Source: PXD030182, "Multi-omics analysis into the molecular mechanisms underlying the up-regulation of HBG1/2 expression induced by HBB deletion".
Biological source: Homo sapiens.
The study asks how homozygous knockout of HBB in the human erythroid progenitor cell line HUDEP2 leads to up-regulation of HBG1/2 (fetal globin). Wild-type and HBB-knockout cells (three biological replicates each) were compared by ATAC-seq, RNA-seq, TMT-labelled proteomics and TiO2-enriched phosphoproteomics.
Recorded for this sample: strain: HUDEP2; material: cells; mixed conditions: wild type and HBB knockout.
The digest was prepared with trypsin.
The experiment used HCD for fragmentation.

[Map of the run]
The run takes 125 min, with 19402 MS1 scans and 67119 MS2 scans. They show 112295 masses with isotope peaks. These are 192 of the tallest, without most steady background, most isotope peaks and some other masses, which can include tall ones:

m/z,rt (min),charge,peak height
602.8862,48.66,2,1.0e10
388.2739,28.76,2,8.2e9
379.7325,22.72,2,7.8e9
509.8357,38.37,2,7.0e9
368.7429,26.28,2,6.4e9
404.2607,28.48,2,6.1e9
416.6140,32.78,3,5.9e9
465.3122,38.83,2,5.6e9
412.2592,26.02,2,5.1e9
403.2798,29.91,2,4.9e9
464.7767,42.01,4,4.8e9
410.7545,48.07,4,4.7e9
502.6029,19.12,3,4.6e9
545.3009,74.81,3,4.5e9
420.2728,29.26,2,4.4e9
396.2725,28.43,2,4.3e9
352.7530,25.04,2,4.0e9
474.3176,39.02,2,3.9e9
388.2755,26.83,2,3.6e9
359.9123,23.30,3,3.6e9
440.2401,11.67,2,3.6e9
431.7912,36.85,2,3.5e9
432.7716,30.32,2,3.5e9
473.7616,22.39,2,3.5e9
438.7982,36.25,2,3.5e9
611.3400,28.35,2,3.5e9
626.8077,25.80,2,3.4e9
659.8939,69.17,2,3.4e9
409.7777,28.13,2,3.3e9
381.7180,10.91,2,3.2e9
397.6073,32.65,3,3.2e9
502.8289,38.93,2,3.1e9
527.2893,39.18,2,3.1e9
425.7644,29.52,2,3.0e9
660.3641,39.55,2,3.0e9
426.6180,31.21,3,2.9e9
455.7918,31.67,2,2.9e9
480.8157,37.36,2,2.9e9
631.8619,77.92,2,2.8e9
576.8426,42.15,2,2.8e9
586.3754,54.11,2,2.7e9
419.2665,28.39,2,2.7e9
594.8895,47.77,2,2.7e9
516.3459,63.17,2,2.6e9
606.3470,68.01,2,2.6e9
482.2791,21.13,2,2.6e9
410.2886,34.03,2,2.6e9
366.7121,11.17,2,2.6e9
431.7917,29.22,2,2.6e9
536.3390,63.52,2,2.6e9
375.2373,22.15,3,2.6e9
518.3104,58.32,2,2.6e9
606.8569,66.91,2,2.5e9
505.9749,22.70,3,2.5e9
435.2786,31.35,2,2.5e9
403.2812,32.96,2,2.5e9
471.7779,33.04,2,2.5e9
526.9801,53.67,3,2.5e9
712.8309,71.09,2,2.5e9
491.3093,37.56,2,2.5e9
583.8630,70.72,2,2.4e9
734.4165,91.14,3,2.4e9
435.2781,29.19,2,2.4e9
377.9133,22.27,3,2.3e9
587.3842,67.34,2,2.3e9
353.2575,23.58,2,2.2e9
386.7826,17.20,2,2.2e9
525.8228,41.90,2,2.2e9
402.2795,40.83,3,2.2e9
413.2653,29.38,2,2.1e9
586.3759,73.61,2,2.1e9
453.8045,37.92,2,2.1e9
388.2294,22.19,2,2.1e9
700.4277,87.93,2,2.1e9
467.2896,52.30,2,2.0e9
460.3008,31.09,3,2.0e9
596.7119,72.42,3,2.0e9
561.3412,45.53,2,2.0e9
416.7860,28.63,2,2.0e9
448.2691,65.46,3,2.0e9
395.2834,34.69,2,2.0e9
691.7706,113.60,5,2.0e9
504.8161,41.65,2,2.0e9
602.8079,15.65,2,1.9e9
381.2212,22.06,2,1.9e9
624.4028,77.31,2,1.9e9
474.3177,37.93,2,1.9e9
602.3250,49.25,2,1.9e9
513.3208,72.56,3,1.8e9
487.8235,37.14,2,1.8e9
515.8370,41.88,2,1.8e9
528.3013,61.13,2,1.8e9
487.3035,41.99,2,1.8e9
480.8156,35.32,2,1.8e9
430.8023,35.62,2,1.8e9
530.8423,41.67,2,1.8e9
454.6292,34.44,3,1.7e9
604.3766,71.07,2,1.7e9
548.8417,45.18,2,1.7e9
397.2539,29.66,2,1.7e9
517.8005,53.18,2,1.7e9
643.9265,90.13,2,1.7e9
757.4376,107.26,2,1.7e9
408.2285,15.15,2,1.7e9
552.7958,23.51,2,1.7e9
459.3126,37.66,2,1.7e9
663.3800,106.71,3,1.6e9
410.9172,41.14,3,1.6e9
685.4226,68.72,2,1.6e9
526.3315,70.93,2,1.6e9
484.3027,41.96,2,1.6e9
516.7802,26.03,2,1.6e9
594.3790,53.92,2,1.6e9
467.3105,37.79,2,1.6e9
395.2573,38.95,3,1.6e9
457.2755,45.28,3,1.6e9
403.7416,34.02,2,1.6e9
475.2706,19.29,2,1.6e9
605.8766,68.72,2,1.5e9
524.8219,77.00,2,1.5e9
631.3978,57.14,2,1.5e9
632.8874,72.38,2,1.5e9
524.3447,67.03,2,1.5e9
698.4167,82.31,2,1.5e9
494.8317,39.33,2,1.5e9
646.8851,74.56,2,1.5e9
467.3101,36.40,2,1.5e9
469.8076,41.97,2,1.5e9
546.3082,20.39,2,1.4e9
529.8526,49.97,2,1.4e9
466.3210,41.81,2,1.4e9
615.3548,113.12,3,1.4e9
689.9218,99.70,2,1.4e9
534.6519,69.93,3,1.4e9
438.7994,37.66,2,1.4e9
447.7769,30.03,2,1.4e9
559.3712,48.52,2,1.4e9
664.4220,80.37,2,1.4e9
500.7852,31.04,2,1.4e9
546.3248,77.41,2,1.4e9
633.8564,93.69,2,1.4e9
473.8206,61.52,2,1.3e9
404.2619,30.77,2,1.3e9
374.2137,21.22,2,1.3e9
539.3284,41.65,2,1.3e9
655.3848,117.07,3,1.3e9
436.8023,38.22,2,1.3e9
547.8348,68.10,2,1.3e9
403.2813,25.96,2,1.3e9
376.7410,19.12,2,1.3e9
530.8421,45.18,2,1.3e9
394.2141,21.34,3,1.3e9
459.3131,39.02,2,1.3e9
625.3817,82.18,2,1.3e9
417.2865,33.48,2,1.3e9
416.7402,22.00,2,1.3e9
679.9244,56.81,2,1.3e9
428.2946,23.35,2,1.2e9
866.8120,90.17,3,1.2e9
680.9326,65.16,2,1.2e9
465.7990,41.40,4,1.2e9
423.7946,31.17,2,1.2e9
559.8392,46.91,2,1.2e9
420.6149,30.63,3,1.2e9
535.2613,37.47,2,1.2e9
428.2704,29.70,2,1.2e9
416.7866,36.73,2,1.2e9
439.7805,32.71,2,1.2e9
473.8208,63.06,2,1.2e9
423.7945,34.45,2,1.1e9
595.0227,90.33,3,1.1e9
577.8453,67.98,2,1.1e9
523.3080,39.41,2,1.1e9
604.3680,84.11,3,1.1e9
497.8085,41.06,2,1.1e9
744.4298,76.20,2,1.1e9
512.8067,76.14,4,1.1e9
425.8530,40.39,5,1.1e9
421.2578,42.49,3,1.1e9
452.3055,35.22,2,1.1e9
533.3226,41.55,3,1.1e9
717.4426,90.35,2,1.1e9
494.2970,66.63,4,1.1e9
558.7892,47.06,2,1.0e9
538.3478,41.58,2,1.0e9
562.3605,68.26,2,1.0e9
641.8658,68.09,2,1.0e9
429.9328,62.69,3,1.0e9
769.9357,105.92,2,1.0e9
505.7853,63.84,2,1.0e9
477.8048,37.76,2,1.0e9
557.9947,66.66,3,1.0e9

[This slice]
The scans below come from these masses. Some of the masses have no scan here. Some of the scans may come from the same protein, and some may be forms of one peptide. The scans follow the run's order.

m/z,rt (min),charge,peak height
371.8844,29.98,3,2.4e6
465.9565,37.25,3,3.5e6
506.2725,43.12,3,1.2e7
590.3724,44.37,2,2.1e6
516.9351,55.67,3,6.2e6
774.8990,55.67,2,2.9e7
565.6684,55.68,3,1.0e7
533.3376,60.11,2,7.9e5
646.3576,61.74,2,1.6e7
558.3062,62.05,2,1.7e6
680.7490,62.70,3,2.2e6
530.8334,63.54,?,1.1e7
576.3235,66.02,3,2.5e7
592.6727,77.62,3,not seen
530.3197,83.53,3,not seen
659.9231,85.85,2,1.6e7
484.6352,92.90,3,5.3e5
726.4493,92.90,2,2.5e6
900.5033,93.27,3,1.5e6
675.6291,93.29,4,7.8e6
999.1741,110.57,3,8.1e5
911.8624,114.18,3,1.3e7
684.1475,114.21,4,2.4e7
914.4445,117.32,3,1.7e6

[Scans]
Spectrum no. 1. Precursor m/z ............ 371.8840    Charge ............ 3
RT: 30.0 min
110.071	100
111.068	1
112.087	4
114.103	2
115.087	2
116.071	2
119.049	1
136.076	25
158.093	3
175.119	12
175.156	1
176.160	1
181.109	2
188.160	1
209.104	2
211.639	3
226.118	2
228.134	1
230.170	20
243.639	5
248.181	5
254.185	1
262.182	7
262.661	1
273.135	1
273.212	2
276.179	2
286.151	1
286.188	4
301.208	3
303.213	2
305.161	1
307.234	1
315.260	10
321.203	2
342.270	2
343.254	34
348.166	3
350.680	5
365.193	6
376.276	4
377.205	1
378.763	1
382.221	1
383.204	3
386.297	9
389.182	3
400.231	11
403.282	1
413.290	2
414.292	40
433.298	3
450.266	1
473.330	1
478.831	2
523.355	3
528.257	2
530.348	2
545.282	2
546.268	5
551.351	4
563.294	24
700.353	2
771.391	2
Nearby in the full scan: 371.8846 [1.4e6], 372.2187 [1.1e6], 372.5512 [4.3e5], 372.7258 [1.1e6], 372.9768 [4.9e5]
Peptide candidates:
  [TMT6plex]-LAHGSPFR 90%
Peak labels: imm(H) 110.071 | b2 414.292 | b1 343.254 | y5 563.294 | cleaved tag 230.170 | y1 175.119 | a1 315.260 | a2 386.297 | y5-17 546.268 | y6(2+) 350.680 | b3 551.351 | imm(R-17) 112.087 | a3 523.355 | internal-GSPF 389.182 | y1-17 158.093 | b3(2+) 276.179 | y7 771.391 | y5-18 545.282 | internal-AH-28 181.109 | internal-AH 209.104 | y6 700.353 | y2-17 305.161

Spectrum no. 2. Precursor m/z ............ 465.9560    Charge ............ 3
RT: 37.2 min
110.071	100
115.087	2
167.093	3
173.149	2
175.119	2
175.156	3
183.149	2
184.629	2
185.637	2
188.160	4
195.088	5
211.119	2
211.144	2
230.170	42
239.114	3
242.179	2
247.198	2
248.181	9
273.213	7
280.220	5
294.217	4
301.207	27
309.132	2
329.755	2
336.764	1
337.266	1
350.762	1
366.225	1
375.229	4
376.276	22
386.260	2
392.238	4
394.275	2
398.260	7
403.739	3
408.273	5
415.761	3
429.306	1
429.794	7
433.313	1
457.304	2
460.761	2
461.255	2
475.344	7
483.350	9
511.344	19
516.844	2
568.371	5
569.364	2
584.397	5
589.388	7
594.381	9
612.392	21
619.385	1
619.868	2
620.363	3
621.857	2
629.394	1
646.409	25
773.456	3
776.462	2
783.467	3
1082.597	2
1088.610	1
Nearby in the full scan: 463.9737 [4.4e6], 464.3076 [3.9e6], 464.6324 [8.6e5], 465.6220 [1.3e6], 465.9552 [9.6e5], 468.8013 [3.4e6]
Peptide candidates:
  [TMT6plex]-APITHGNVK[TMT6plex] selected as M+1 99%
Peak labels: imm(H) 110.071 | cleaved tag 230.170 | b1 301.207 | y4 646.409 | y1 376.276 | b4 612.392 | b3 511.344 | a3 483.350 | b4-18 594.381 | b2 398.260 | y3 589.388 | y2 475.344 | a1 273.213 | internal-HG 195.088 | a4 584.397 | b5(2+) 375.229 | y5(2+) 392.238 | b6(2+) 403.739 | y5 783.467 | internal-TH 239.114 | internal-HG-28 167.093 | internal-PI-28 183.149 | b7(2+) 460.761 | internal-PI 211.144 | internal-TH-28 211.119 | internal-HGN 309.132 | b5-18(2+) 366.225

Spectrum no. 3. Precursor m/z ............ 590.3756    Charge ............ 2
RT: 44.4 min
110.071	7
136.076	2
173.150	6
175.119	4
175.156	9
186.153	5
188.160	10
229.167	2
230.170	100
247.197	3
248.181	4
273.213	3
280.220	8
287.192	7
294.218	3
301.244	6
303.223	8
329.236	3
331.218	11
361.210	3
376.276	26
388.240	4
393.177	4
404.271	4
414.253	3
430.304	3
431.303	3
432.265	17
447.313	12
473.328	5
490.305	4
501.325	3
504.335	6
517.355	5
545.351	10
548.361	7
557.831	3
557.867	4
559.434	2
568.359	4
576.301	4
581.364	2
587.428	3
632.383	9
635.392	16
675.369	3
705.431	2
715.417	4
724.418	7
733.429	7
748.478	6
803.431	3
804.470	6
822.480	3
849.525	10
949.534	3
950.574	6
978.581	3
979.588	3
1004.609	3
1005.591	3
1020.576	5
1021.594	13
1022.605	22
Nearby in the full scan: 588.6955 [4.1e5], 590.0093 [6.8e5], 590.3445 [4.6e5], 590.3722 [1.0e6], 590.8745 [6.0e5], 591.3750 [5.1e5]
Peptide candidates:
  [TMT6plex]-TTLSTAK[TMT6plex] 90%
Peak labels: cleaved tag 230.170 | y1 376.276 | b2 432.265 | y4 635.392 | y2 447.313 | b1 331.218 | y6 849.525 | b3 545.351 | b4 632.383 | a1 303.223 | y3 548.361 | b5 733.429 | y5 748.478 | b6 804.470 | a3 517.355 | a2 404.271 | b5-18 715.417 | b2-18 414.253 | a5 705.431 | p-18(2+) 581.364

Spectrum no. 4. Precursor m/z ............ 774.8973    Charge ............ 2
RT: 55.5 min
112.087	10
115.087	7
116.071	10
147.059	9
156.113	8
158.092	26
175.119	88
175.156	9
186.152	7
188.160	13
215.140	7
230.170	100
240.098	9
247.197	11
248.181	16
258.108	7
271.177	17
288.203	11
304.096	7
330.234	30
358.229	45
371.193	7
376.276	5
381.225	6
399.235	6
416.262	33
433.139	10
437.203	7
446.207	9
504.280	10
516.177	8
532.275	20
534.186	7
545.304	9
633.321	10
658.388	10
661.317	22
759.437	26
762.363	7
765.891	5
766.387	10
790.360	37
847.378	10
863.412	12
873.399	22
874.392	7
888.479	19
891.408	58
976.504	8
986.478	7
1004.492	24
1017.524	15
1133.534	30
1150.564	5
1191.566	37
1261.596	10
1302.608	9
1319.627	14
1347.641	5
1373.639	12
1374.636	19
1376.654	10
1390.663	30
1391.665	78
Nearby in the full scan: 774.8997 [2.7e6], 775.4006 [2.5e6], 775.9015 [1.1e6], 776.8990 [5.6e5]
Peptide candidates:
  [+229.1629]-QC[+71.0371]EETIEQLR 90%
Peak labels: cleaved tag 230.170 | y1 175.119 | b5 891.408 | b1 358.229 | y9 1191.566 | b4 790.360 | y3 416.262 | a1 330.234 | b7 1133.534 | y6 759.437 | y1-17 158.092 | b6 1004.492 | b3 661.317 | b5-18 873.399 | b2 532.275 | y7 888.479 | y2-17 271.177 | y8 1017.524 | a5 863.412 | y2 288.203 | imm(R-17) 112.087 | a2 504.280 | b8 1261.596 | y5 658.388 | a3 633.321 | internal-C[+71.0371]EE 433.139 | p-17(2+) 766.387 | internal-EQ-18 240.098 | y4 545.304 | a6 976.504 | a4 762.363 | internal-C[+71.0371]E 304.096 | b6-18 986.478 | internal-C[+71.0371]EET 534.186 | internal-TI 215.140 | internal-EQ 258.108 | internal-IEQ 371.193 | y3-17 399.235 | p-18(2+) 765.891

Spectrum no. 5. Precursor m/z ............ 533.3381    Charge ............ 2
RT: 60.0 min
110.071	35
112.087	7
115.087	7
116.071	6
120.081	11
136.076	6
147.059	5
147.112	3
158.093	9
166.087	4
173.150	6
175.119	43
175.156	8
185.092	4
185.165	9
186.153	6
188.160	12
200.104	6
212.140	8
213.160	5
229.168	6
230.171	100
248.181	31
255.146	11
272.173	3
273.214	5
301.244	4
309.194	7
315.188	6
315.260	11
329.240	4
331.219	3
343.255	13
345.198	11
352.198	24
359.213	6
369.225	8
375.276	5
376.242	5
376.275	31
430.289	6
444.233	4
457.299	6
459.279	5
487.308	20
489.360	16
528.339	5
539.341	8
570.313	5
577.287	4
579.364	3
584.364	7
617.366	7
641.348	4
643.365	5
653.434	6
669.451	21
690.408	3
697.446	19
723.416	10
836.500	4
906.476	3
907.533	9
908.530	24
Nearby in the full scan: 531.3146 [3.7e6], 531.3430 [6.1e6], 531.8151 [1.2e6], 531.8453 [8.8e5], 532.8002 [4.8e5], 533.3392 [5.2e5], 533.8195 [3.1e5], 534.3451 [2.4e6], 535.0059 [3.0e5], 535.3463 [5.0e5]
Peptide candidates:
  [TMT6plex]-LSGPLPPR 90%
Peak labels: cleaved tag 230.171 | y1 175.119 | y3-17 352.198 | a5 669.451 | b3 487.308 | b5 697.446 | b1 343.255 | a1 315.260 | y2-17 255.146 | y7 723.416 | y1-17 158.093 | y3 369.225 | imm(R-17) 112.087 | b4 584.364 | b2 430.289 | y2 272.173 | y5 579.364

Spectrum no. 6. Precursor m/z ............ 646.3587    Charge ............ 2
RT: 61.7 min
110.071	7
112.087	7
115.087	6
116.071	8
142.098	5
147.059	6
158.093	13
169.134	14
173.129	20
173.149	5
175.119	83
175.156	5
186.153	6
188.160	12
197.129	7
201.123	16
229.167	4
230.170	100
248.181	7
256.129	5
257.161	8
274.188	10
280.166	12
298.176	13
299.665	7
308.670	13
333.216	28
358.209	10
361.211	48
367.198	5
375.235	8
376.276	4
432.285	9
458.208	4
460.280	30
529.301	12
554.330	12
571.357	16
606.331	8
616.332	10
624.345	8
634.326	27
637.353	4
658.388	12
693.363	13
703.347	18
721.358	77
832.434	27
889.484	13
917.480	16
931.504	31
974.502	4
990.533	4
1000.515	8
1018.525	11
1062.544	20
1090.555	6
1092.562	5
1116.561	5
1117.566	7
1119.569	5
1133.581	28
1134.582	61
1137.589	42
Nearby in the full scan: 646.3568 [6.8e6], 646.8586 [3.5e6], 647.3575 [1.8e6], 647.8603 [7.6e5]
Peptide candidates:
  [+229.1629]-MVC[+71.0371]SPVTVR 90%
Peak labels: cleaved tag 230.170 | y1 175.119 | b4 721.358 | b1 361.211 | y8 931.504 | b2 460.280 | a1 333.216 | b3 634.326 | y7 832.434 | internal-VT-28 173.129 | b4-18 703.347 | y5 571.357 | b6 917.480 | internal-VT 201.123 | internal-PV-28 169.134 | a6 889.484 | y1-17 158.093 | a4 693.363 | internal-PVT 298.176 | y6 658.388 | internal-PVT-18 280.166 | y5-17 554.330 | b7 1018.525 | y3-17 358.209 | y2 274.188 | a2 432.285 | b7-18 1000.515 | y2-17 257.161 | y3 375.235 | a3 606.331 | internal-PV 197.129 | imm(R-17) 112.087 | internal-VC[+71.0371]SP 458.208 | p-18(2+) 637.353 | a7 990.533

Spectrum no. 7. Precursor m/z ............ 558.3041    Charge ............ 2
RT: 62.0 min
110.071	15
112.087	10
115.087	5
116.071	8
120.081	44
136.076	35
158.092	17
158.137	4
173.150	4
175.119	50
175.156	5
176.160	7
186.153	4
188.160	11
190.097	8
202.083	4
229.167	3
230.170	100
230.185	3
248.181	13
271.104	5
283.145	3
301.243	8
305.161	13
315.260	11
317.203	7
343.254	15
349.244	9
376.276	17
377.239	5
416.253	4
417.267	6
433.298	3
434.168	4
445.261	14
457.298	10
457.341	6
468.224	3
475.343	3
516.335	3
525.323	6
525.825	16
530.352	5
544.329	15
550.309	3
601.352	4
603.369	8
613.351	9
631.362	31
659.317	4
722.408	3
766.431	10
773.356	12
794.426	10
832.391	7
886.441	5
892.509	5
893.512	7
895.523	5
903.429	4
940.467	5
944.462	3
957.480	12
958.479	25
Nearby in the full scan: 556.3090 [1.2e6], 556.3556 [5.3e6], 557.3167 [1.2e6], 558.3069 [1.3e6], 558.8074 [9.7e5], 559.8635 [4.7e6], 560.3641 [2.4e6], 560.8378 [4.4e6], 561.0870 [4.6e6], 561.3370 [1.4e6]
Peptide candidates:
  [TMT6plex]-INSSYFR 99%
Peak labels: cleaved tag 230.170 | y1 175.119 | imm(F) 120.081 | imm(Y) 136.076 | b4 631.362 | y1-17 158.092 | b3 544.329 | b1 343.254 | y2-17 305.161 | y6 773.356 | a1 315.260 | b5 794.426 | a5 766.431 | imm(R-17) 112.087 | b2 457.298 | b4-18 613.351 | a4 603.369 | y5 659.317 | y3-17 468.224 | a3 516.335

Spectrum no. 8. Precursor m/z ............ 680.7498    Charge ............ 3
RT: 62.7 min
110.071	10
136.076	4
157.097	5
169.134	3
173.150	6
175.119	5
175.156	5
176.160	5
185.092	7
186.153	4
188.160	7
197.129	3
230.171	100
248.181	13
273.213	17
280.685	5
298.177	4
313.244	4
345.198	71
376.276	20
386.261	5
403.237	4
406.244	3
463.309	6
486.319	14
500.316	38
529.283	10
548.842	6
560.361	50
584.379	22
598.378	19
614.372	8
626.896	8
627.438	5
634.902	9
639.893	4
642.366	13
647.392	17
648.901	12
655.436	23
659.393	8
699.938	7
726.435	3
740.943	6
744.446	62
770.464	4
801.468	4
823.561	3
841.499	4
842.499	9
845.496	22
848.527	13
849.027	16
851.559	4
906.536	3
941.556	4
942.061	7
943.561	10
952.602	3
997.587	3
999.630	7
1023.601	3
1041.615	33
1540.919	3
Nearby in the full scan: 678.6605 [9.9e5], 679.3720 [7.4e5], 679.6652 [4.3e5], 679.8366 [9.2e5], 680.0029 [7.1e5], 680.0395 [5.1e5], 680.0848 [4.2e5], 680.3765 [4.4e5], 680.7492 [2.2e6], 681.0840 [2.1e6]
Peptide candidates:
  [TMT6plex]-DPSIK[TMT6plex]PVTPSPSK[TMT6plex] 99%
Peak labels: cleaved tag 230.171 | b1 345.198 | y5 744.446 | y3 560.361 | b5(2+) 500.316 | y8 1041.615 | internal-PSIK[TMT6plex] 655.436 | y6 845.496 | y1 376.276 | b7(2+) 598.378 | y4 647.392 | y12(2+) M+1 849.027 | y12(2+) 848.527 | b4 642.366 | b8(2+) 648.901 | b3 529.283 | a4 614.372 | internal-PS 185.092 | y9(2+) 699.938 | b5 999.630 | b6(2+) 548.842 | y2 463.309 | b10(2+) 740.943 | internal-PS-28 157.097 | y3(2+) 280.685 | internal-PSIK[TMT6plex]PV 851.559 | b8-18(2+) 639.893 | internal-PSI 298.177 | internal-PV-28 169.134 | y5-18 726.435 | internal-PV 197.129 | y8-18 1023.601

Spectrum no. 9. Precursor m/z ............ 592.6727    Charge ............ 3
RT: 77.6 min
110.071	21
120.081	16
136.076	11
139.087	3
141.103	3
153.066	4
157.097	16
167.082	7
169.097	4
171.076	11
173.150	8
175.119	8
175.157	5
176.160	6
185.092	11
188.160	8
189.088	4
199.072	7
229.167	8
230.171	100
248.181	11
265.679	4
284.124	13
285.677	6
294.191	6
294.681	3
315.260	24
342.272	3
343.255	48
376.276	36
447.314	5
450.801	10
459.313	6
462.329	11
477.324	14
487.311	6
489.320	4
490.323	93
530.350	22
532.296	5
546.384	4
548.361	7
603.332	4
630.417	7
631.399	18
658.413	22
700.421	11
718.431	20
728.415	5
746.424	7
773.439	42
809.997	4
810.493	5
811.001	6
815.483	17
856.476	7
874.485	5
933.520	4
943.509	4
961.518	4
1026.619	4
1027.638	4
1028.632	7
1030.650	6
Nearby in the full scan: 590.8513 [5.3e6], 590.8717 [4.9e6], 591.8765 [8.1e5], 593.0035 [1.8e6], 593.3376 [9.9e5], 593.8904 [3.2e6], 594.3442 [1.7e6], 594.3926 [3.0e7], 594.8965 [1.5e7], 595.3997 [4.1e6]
Peptide candidates: unassigned

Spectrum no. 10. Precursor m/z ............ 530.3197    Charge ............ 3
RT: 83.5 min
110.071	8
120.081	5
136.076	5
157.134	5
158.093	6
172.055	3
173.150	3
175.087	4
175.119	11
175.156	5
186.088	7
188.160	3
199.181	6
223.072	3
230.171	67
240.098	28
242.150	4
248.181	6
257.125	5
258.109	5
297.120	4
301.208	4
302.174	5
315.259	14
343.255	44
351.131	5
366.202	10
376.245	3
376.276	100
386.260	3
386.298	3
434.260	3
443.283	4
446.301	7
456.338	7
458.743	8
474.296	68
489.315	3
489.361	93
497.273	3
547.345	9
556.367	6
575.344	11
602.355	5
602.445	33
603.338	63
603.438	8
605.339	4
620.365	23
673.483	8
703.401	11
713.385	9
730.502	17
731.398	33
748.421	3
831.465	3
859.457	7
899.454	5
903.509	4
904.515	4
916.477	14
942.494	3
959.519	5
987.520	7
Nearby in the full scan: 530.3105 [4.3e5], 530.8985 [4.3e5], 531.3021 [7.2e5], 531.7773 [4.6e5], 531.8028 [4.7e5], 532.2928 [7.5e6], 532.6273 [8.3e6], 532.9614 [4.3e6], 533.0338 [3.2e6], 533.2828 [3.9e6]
Peptide candidates:
  [TMT6plex]-LMEQQGALLK[TMT6plex] 99%
Peak labels: y1 376.276 | y2 489.361 | b2 474.296 | cleaved tag 230.171 | b3 603.338 | b1 343.255 | y3 602.445 | b4 731.398 | internal-EQ-18 240.098 | y5 730.502 | a1 315.259 | b6 916.477 | a3 575.344 | a4 703.401 | b4-18 713.385 | y4 673.483 | b7 987.520 | b5 859.457 | internal-QG 186.088 | a2 446.301 | internal-QG-28 158.093 | b6-17 899.454 | internal-QQ 257.125 | a7 959.519 | internal-EQ 258.109 | internal-GAL 242.150 | a5 831.465

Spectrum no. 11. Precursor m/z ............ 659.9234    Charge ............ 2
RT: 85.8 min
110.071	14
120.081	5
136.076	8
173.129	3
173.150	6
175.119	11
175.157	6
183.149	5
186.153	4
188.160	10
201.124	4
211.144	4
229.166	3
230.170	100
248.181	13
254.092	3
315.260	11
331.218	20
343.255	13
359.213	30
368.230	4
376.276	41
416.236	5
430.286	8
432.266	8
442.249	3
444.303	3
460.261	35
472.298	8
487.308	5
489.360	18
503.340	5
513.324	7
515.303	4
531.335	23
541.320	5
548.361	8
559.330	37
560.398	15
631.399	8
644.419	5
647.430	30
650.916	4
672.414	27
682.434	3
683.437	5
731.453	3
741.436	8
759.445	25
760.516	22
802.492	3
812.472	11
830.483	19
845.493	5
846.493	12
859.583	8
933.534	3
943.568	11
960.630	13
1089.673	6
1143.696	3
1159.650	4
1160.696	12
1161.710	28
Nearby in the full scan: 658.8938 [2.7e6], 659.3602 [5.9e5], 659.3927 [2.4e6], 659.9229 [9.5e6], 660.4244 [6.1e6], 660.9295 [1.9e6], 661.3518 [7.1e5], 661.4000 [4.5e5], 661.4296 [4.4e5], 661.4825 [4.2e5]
Peptide candidates:
  [TMT6plex]-ETVLSALK[TMT6plex] 99%
Peak labels: cleaved tag 230.170 | y1 376.276 | b3 559.330 | b2 460.261 | b1 359.213 | y4 647.430 | b4 672.414 | b5 759.445 | a3 531.335 | y5 760.516 | a1 331.218 | b6 830.483 | y2 489.360 | y3 560.398 | y7 960.630 | b6-18 812.472 | b7 943.568 | a2 432.266 | b5-18 741.436 | y6 859.583 | b3-18 541.320 | a4 644.419 | p-18(2+) 650.916 | internal-TV 201.124 | a6 802.492 | b2-18 442.249 | a5 731.453 | internal-TV-28 173.129

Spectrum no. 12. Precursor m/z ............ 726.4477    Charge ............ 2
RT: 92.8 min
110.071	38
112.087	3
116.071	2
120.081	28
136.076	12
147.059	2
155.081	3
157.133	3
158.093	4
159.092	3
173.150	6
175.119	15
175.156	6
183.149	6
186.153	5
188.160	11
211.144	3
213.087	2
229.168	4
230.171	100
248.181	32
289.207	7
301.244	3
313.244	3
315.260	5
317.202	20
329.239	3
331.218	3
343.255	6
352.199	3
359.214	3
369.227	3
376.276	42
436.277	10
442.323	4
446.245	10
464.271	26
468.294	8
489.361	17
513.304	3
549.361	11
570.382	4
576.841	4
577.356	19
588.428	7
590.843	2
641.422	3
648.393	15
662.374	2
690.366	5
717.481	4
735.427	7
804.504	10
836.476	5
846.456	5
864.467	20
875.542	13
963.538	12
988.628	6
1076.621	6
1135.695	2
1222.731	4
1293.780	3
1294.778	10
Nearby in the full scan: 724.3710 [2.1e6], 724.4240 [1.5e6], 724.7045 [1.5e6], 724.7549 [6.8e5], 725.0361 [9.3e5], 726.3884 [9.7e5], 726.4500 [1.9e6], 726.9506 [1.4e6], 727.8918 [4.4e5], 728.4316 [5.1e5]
Peptide candidates:
  [TMT6plex]-SFIASEVLK[TMT6plex] 99%
Peak labels: cleaved tag 230.171 | y1 376.276 | imm(F) 120.081 | b2 464.271 | b1 317.202 | b6 864.467 | b3 577.356 | y2 489.361 | b4 648.393 | y6 875.542 | b7 963.538 | a3 549.361 | y5 804.504 | a2 436.277 | y3 588.428 | a1 289.207 | b5 735.427 | y7 988.628 | b8 1076.621 | b6-18 846.456 | a6 836.476 | y8 1135.695

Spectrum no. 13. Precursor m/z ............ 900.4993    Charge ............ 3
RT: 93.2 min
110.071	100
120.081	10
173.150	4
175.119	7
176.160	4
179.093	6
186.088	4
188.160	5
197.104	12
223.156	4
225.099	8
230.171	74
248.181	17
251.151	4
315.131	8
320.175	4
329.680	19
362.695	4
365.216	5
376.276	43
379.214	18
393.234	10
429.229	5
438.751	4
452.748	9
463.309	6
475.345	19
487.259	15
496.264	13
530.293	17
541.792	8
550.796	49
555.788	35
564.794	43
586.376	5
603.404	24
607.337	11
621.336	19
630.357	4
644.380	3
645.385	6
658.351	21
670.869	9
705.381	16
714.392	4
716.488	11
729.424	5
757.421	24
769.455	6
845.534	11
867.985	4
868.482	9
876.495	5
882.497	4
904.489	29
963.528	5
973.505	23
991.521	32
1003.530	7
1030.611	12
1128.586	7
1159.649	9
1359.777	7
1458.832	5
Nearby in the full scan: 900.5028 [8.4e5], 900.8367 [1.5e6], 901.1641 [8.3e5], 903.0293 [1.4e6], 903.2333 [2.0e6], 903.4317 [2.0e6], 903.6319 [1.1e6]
Peptide candidates:
  [TMT6plex]-YHQVFSHIVSLEGQEIQVK[TMT6plex] 99%
Peak labels: imm(H) 110.071 | cleaved tag 230.171 | y1 376.276 | b7(2+) 564.794 | b7-18(2+) 555.788 | b6 991.521 | b5 904.489 | y3 603.404 | b4 757.421 | b6-18 973.505 | b3 658.351 | b3(2+) 329.680 | y2 475.345 | b8(2+) 621.336 | b4(2+) 379.214 | b2 530.293 | b10-18(2+) 705.381 | b6-18(2+) 487.259 | b6(2+) 496.264 | internal-SH-28 197.104 | y7 1030.611 | y4 716.488 | y5 845.534 | b1 393.234 | imm(F) 120.081 | y8 1159.649 | b9(2+) 670.869 | b5(2+) 452.748 | internal-SH 225.099 | internal-EGQ 315.131 | y10 1359.777 | b7 1128.586 | y3-17 586.376 | a4 729.424 | y11 1458.832 | a5 876.495 | y15-17(2+) 963.528 | internal-HI-28 223.156 | internal-GQ 186.088 | b10(2+) 714.392 | a3 630.357 | internal-HI 251.151

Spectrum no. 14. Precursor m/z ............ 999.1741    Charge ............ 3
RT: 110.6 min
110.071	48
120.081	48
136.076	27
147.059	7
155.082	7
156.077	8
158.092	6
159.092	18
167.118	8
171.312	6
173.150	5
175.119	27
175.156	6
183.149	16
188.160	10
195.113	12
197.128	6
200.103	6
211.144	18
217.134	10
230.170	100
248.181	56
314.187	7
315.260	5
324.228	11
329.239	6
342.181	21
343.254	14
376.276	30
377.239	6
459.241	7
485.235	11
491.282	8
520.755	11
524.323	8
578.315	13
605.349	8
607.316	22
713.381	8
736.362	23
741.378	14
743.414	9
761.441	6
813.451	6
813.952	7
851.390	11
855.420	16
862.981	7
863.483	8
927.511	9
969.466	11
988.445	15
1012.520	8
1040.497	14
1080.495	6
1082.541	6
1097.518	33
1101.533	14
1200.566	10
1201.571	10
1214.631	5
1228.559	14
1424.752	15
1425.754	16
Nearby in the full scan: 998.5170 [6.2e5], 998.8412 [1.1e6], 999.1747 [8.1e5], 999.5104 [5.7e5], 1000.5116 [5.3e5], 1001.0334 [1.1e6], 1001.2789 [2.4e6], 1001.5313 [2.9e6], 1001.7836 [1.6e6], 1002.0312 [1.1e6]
Peptide candidates:
  [TMT6plex]-FNSYNNAGMPPFPIIIHDEPTYAR selected as M+2 99%
Peak labels: cleaved tag 230.170 | imm(H) 110.071 | imm(F) 120.081 | b8 1097.518 | imm(Y) 136.076 | y1 175.119 | y6 736.362 | y5 607.316 | internal-PPF 342.181 | internal-PI 211.144 | y12 M+1 1425.754 | b5 855.420 | internal-PI-28 183.149 | y12 1424.752 | y8 988.445 | b9 1228.559 | y9 1101.533 | b4 741.378 | b7 1040.497 | b3 578.315 | internal-PP 195.113 | b6 969.466 | internal-PII 324.228 | y7 851.390 | a9 M+1 1201.571 | a9 1200.566 | b2 491.282 | a4 713.381 | internal-PP-28 167.118 | b8-17 1080.495 | b1 377.239 | y1-17 158.092

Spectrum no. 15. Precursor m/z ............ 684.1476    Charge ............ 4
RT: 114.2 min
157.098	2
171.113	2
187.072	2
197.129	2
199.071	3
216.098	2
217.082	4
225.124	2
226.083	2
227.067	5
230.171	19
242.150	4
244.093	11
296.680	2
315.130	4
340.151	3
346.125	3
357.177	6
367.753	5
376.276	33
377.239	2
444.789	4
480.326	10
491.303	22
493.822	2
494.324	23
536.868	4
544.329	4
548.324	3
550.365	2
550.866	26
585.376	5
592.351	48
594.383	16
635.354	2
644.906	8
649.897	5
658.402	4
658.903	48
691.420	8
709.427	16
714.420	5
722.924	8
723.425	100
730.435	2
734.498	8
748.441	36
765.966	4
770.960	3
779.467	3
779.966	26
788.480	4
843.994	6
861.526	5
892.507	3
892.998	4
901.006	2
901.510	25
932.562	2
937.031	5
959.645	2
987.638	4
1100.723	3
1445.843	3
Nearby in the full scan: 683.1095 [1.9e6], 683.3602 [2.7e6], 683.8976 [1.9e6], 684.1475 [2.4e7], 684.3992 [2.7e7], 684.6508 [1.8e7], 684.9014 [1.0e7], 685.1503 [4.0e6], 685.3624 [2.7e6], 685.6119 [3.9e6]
Peptide candidates:
  [TMT6plex]-FK[TMT6plex]PGVISEELQDALGVTDK[TMT6plex] 99%
Peak labels: b9(2+) 723.425 | b8(2+) 658.903 | y3 592.351 | y5 748.441 | y1 376.276 | b10(2+) 779.966 | b6(2+) 550.866 | b12(2+) 901.510 | b5(2+) 494.324 | y2 491.303 | cleaved tag 230.171 | b7(2+) 594.383 | internal-QD 244.093 | b2 734.498 | y4 691.420 | b11(2+) 843.994 | internal-LQD 357.177 | b8-18(2+) 649.897 | y6 861.526 | b7-18(2+) 585.376 | b2(2+) 367.753 | b9-18(2+) 714.420 | b13(2+) 937.031 | internal-SE 217.082 | b5 987.638 | b12-17(2+) 892.998 | b4(2+) 444.789 | internal-LQ 242.150 | internal-QDA 315.130 | b6 1100.723 | internal-SEE 346.125 | internal-SE-18 199.071 | b10-18(2+) 770.960 | b12-18(2+) 892.507 | b9 1445.843 | y5-18 730.435 | internal-GV 157.098 | internal-QD-28 216.098 | y3(2+) 296.680 | internal-LG 171.113 | b1 377.239 | a5 959.645 | y7 932.562 | internal-DA 187.072

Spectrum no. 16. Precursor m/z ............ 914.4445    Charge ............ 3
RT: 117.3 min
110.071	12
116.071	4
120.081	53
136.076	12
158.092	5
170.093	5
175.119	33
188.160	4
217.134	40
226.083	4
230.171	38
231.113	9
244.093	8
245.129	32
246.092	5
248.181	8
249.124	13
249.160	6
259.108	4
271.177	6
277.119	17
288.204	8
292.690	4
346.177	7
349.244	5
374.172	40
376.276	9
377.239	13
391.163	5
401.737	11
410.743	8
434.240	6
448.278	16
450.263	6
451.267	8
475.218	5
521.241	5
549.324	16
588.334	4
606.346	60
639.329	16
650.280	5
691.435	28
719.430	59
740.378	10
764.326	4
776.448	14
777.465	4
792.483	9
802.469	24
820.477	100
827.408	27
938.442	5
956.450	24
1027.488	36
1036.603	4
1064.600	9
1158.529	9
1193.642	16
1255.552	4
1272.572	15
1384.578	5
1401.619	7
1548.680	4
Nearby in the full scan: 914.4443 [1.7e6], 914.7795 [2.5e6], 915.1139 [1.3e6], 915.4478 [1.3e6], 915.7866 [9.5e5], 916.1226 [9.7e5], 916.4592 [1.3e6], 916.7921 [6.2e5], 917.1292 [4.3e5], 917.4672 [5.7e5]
Peptide candidates:
  [TMT6plex]-FATGITPFEFENMAESTGMYLR 99%
Peak labels: b6 820.477 | b4 606.346 | b5 719.430 | imm(F) 120.081 | internal-PF-28 217.134 | internal-PFE 374.172 | cleaved tag 230.171 | y9 1027.488 | y1 175.119 | internal-PF 245.129 | a5 691.435 | y7 827.408 | b6-18 802.469 | y8 956.450 | internal-FE 277.119 | b2 448.278 | b9 1193.642 | b3 549.324 | y5 639.329 | y11 1272.572 | b1 377.239 | internal-FE-28 249.124 | imm(Y) 136.076 | y6 740.378 | a6 792.483 | b8 1064.600 | y10 1158.529 | y2 288.204 | y3 451.267 | internal-EN 244.093 | internal-TPF 346.177 | y12 1401.619 | y2-17 271.177 | y3-17 434.240 | internal-PFEF 521.241 | internal-FEN 391.163 | y12-17 1384.578 | internal-TPFE 475.218 | a1 349.244 | y1-17 158.092 | internal-NM 246.092 | internal-PFEFE 650.280 | y8-18 938.442 | internal-EN-18 226.083 | b4-18 588.334 | internal-FE-18 259.108 | y13 1548.680 | a8 1036.603 | y11-17 1255.552 | internal-PFEFEN 764.326

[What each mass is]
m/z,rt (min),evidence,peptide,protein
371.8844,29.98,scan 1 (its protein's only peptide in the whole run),[TMT6plex]-LAHGSPFR,CAMTA2 (rests on one peptide)
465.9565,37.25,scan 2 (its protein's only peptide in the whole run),[TMT6plex]-APITHGNVK[TMT6plex] selected as M+1,PEAK1 (rests on one peptide)
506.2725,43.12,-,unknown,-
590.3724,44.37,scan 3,[TMT6plex]-TTLSTAK[TMT6plex],CEP350
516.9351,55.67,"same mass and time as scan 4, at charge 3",[+229.1629]-QC[+71.0371]EETIEQLR,ZCCHC8
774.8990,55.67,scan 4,[+229.1629]-QC[+71.0371]EETIEQLR,ZCCHC8
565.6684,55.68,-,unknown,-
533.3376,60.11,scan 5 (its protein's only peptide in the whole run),[TMT6plex]-LSGPLPPR,GMIP (rests on one peptide)
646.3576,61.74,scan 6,[+229.1629]-MVC[+71.0371]SPVTVR,POM121 (or a close relative)
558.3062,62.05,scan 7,[TMT6plex]-INSSYFR,CEP350
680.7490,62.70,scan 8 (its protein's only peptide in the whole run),[TMT6plex]-DPSIK[TMT6plex]PVTPSPSK[TMT6plex],PEAK1 (rests on one peptide)
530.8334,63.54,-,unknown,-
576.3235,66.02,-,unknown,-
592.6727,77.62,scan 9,unknown,-
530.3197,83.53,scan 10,[TMT6plex]-LMEQQGALLK[TMT6plex],ODF2
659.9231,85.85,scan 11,[TMT6plex]-ETVLSALK[TMT6plex],POM121 (or a close relative)
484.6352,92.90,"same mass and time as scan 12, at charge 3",[TMT6plex]-SFIASEVLK[TMT6plex],CEP350
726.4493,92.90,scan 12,[TMT6plex]-SFIASEVLK[TMT6plex],CEP350
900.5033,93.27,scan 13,[TMT6plex]-YHQVFSHIVSLEGQEIQVK[TMT6plex],ZCCHC8
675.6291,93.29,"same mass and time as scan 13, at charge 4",[TMT6plex]-YHQVFSHIVSLEGQEIQVK[TMT6plex],ZCCHC8
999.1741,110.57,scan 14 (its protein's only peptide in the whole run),[TMT6plex]-FNSYNNAGMPPFPIIIHDEPTYAR selected as M+2,PEAK1 (rests on one peptide)
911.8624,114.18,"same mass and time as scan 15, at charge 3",[TMT6plex]-FK[TMT6plex]PGVISEELQDALGVTDK[TMT6plex],ZCCHC8
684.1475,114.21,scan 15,[TMT6plex]-FK[TMT6plex]PGVISEELQDALGVTDK[TMT6plex],ZCCHC8
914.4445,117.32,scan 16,[TMT6plex]-FATGITPFEFENMAESTGMYLR,ZCCHC8

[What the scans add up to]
- Scans 2, 8 and 14: 3 peptides of Inactive tyrosine-protein kinase PEAK1 (PEAK1, Q9H792). These scans cover residues 36-44, 595-618 and 845-857 of its 1746 residues.
- Scans 3, 7 and 12: 3 peptides of Centrosome-associated protein 350 (CEP350, Q5VT06). These scans cover residues 1657-1663, 3004-3010 and 3023-3031 of its 3117 residues.
- Scans 4, 13, 15 and 16: 4 peptides of Zinc finger CCHC domain-containing protein 8 (ZCCHC8, Q6NZY4). These scans cover residues 55-64, 203-221, 286-304 and 666-687 of its 707 residues.
- Scans 6 and 11: 2 peptides of Nuclear envelope pore membrane protein POM 121 (POM121, Q96HA1). These scans cover residues 266-274 and 310-317 of its 1249 residues. Each could also come from a close relative.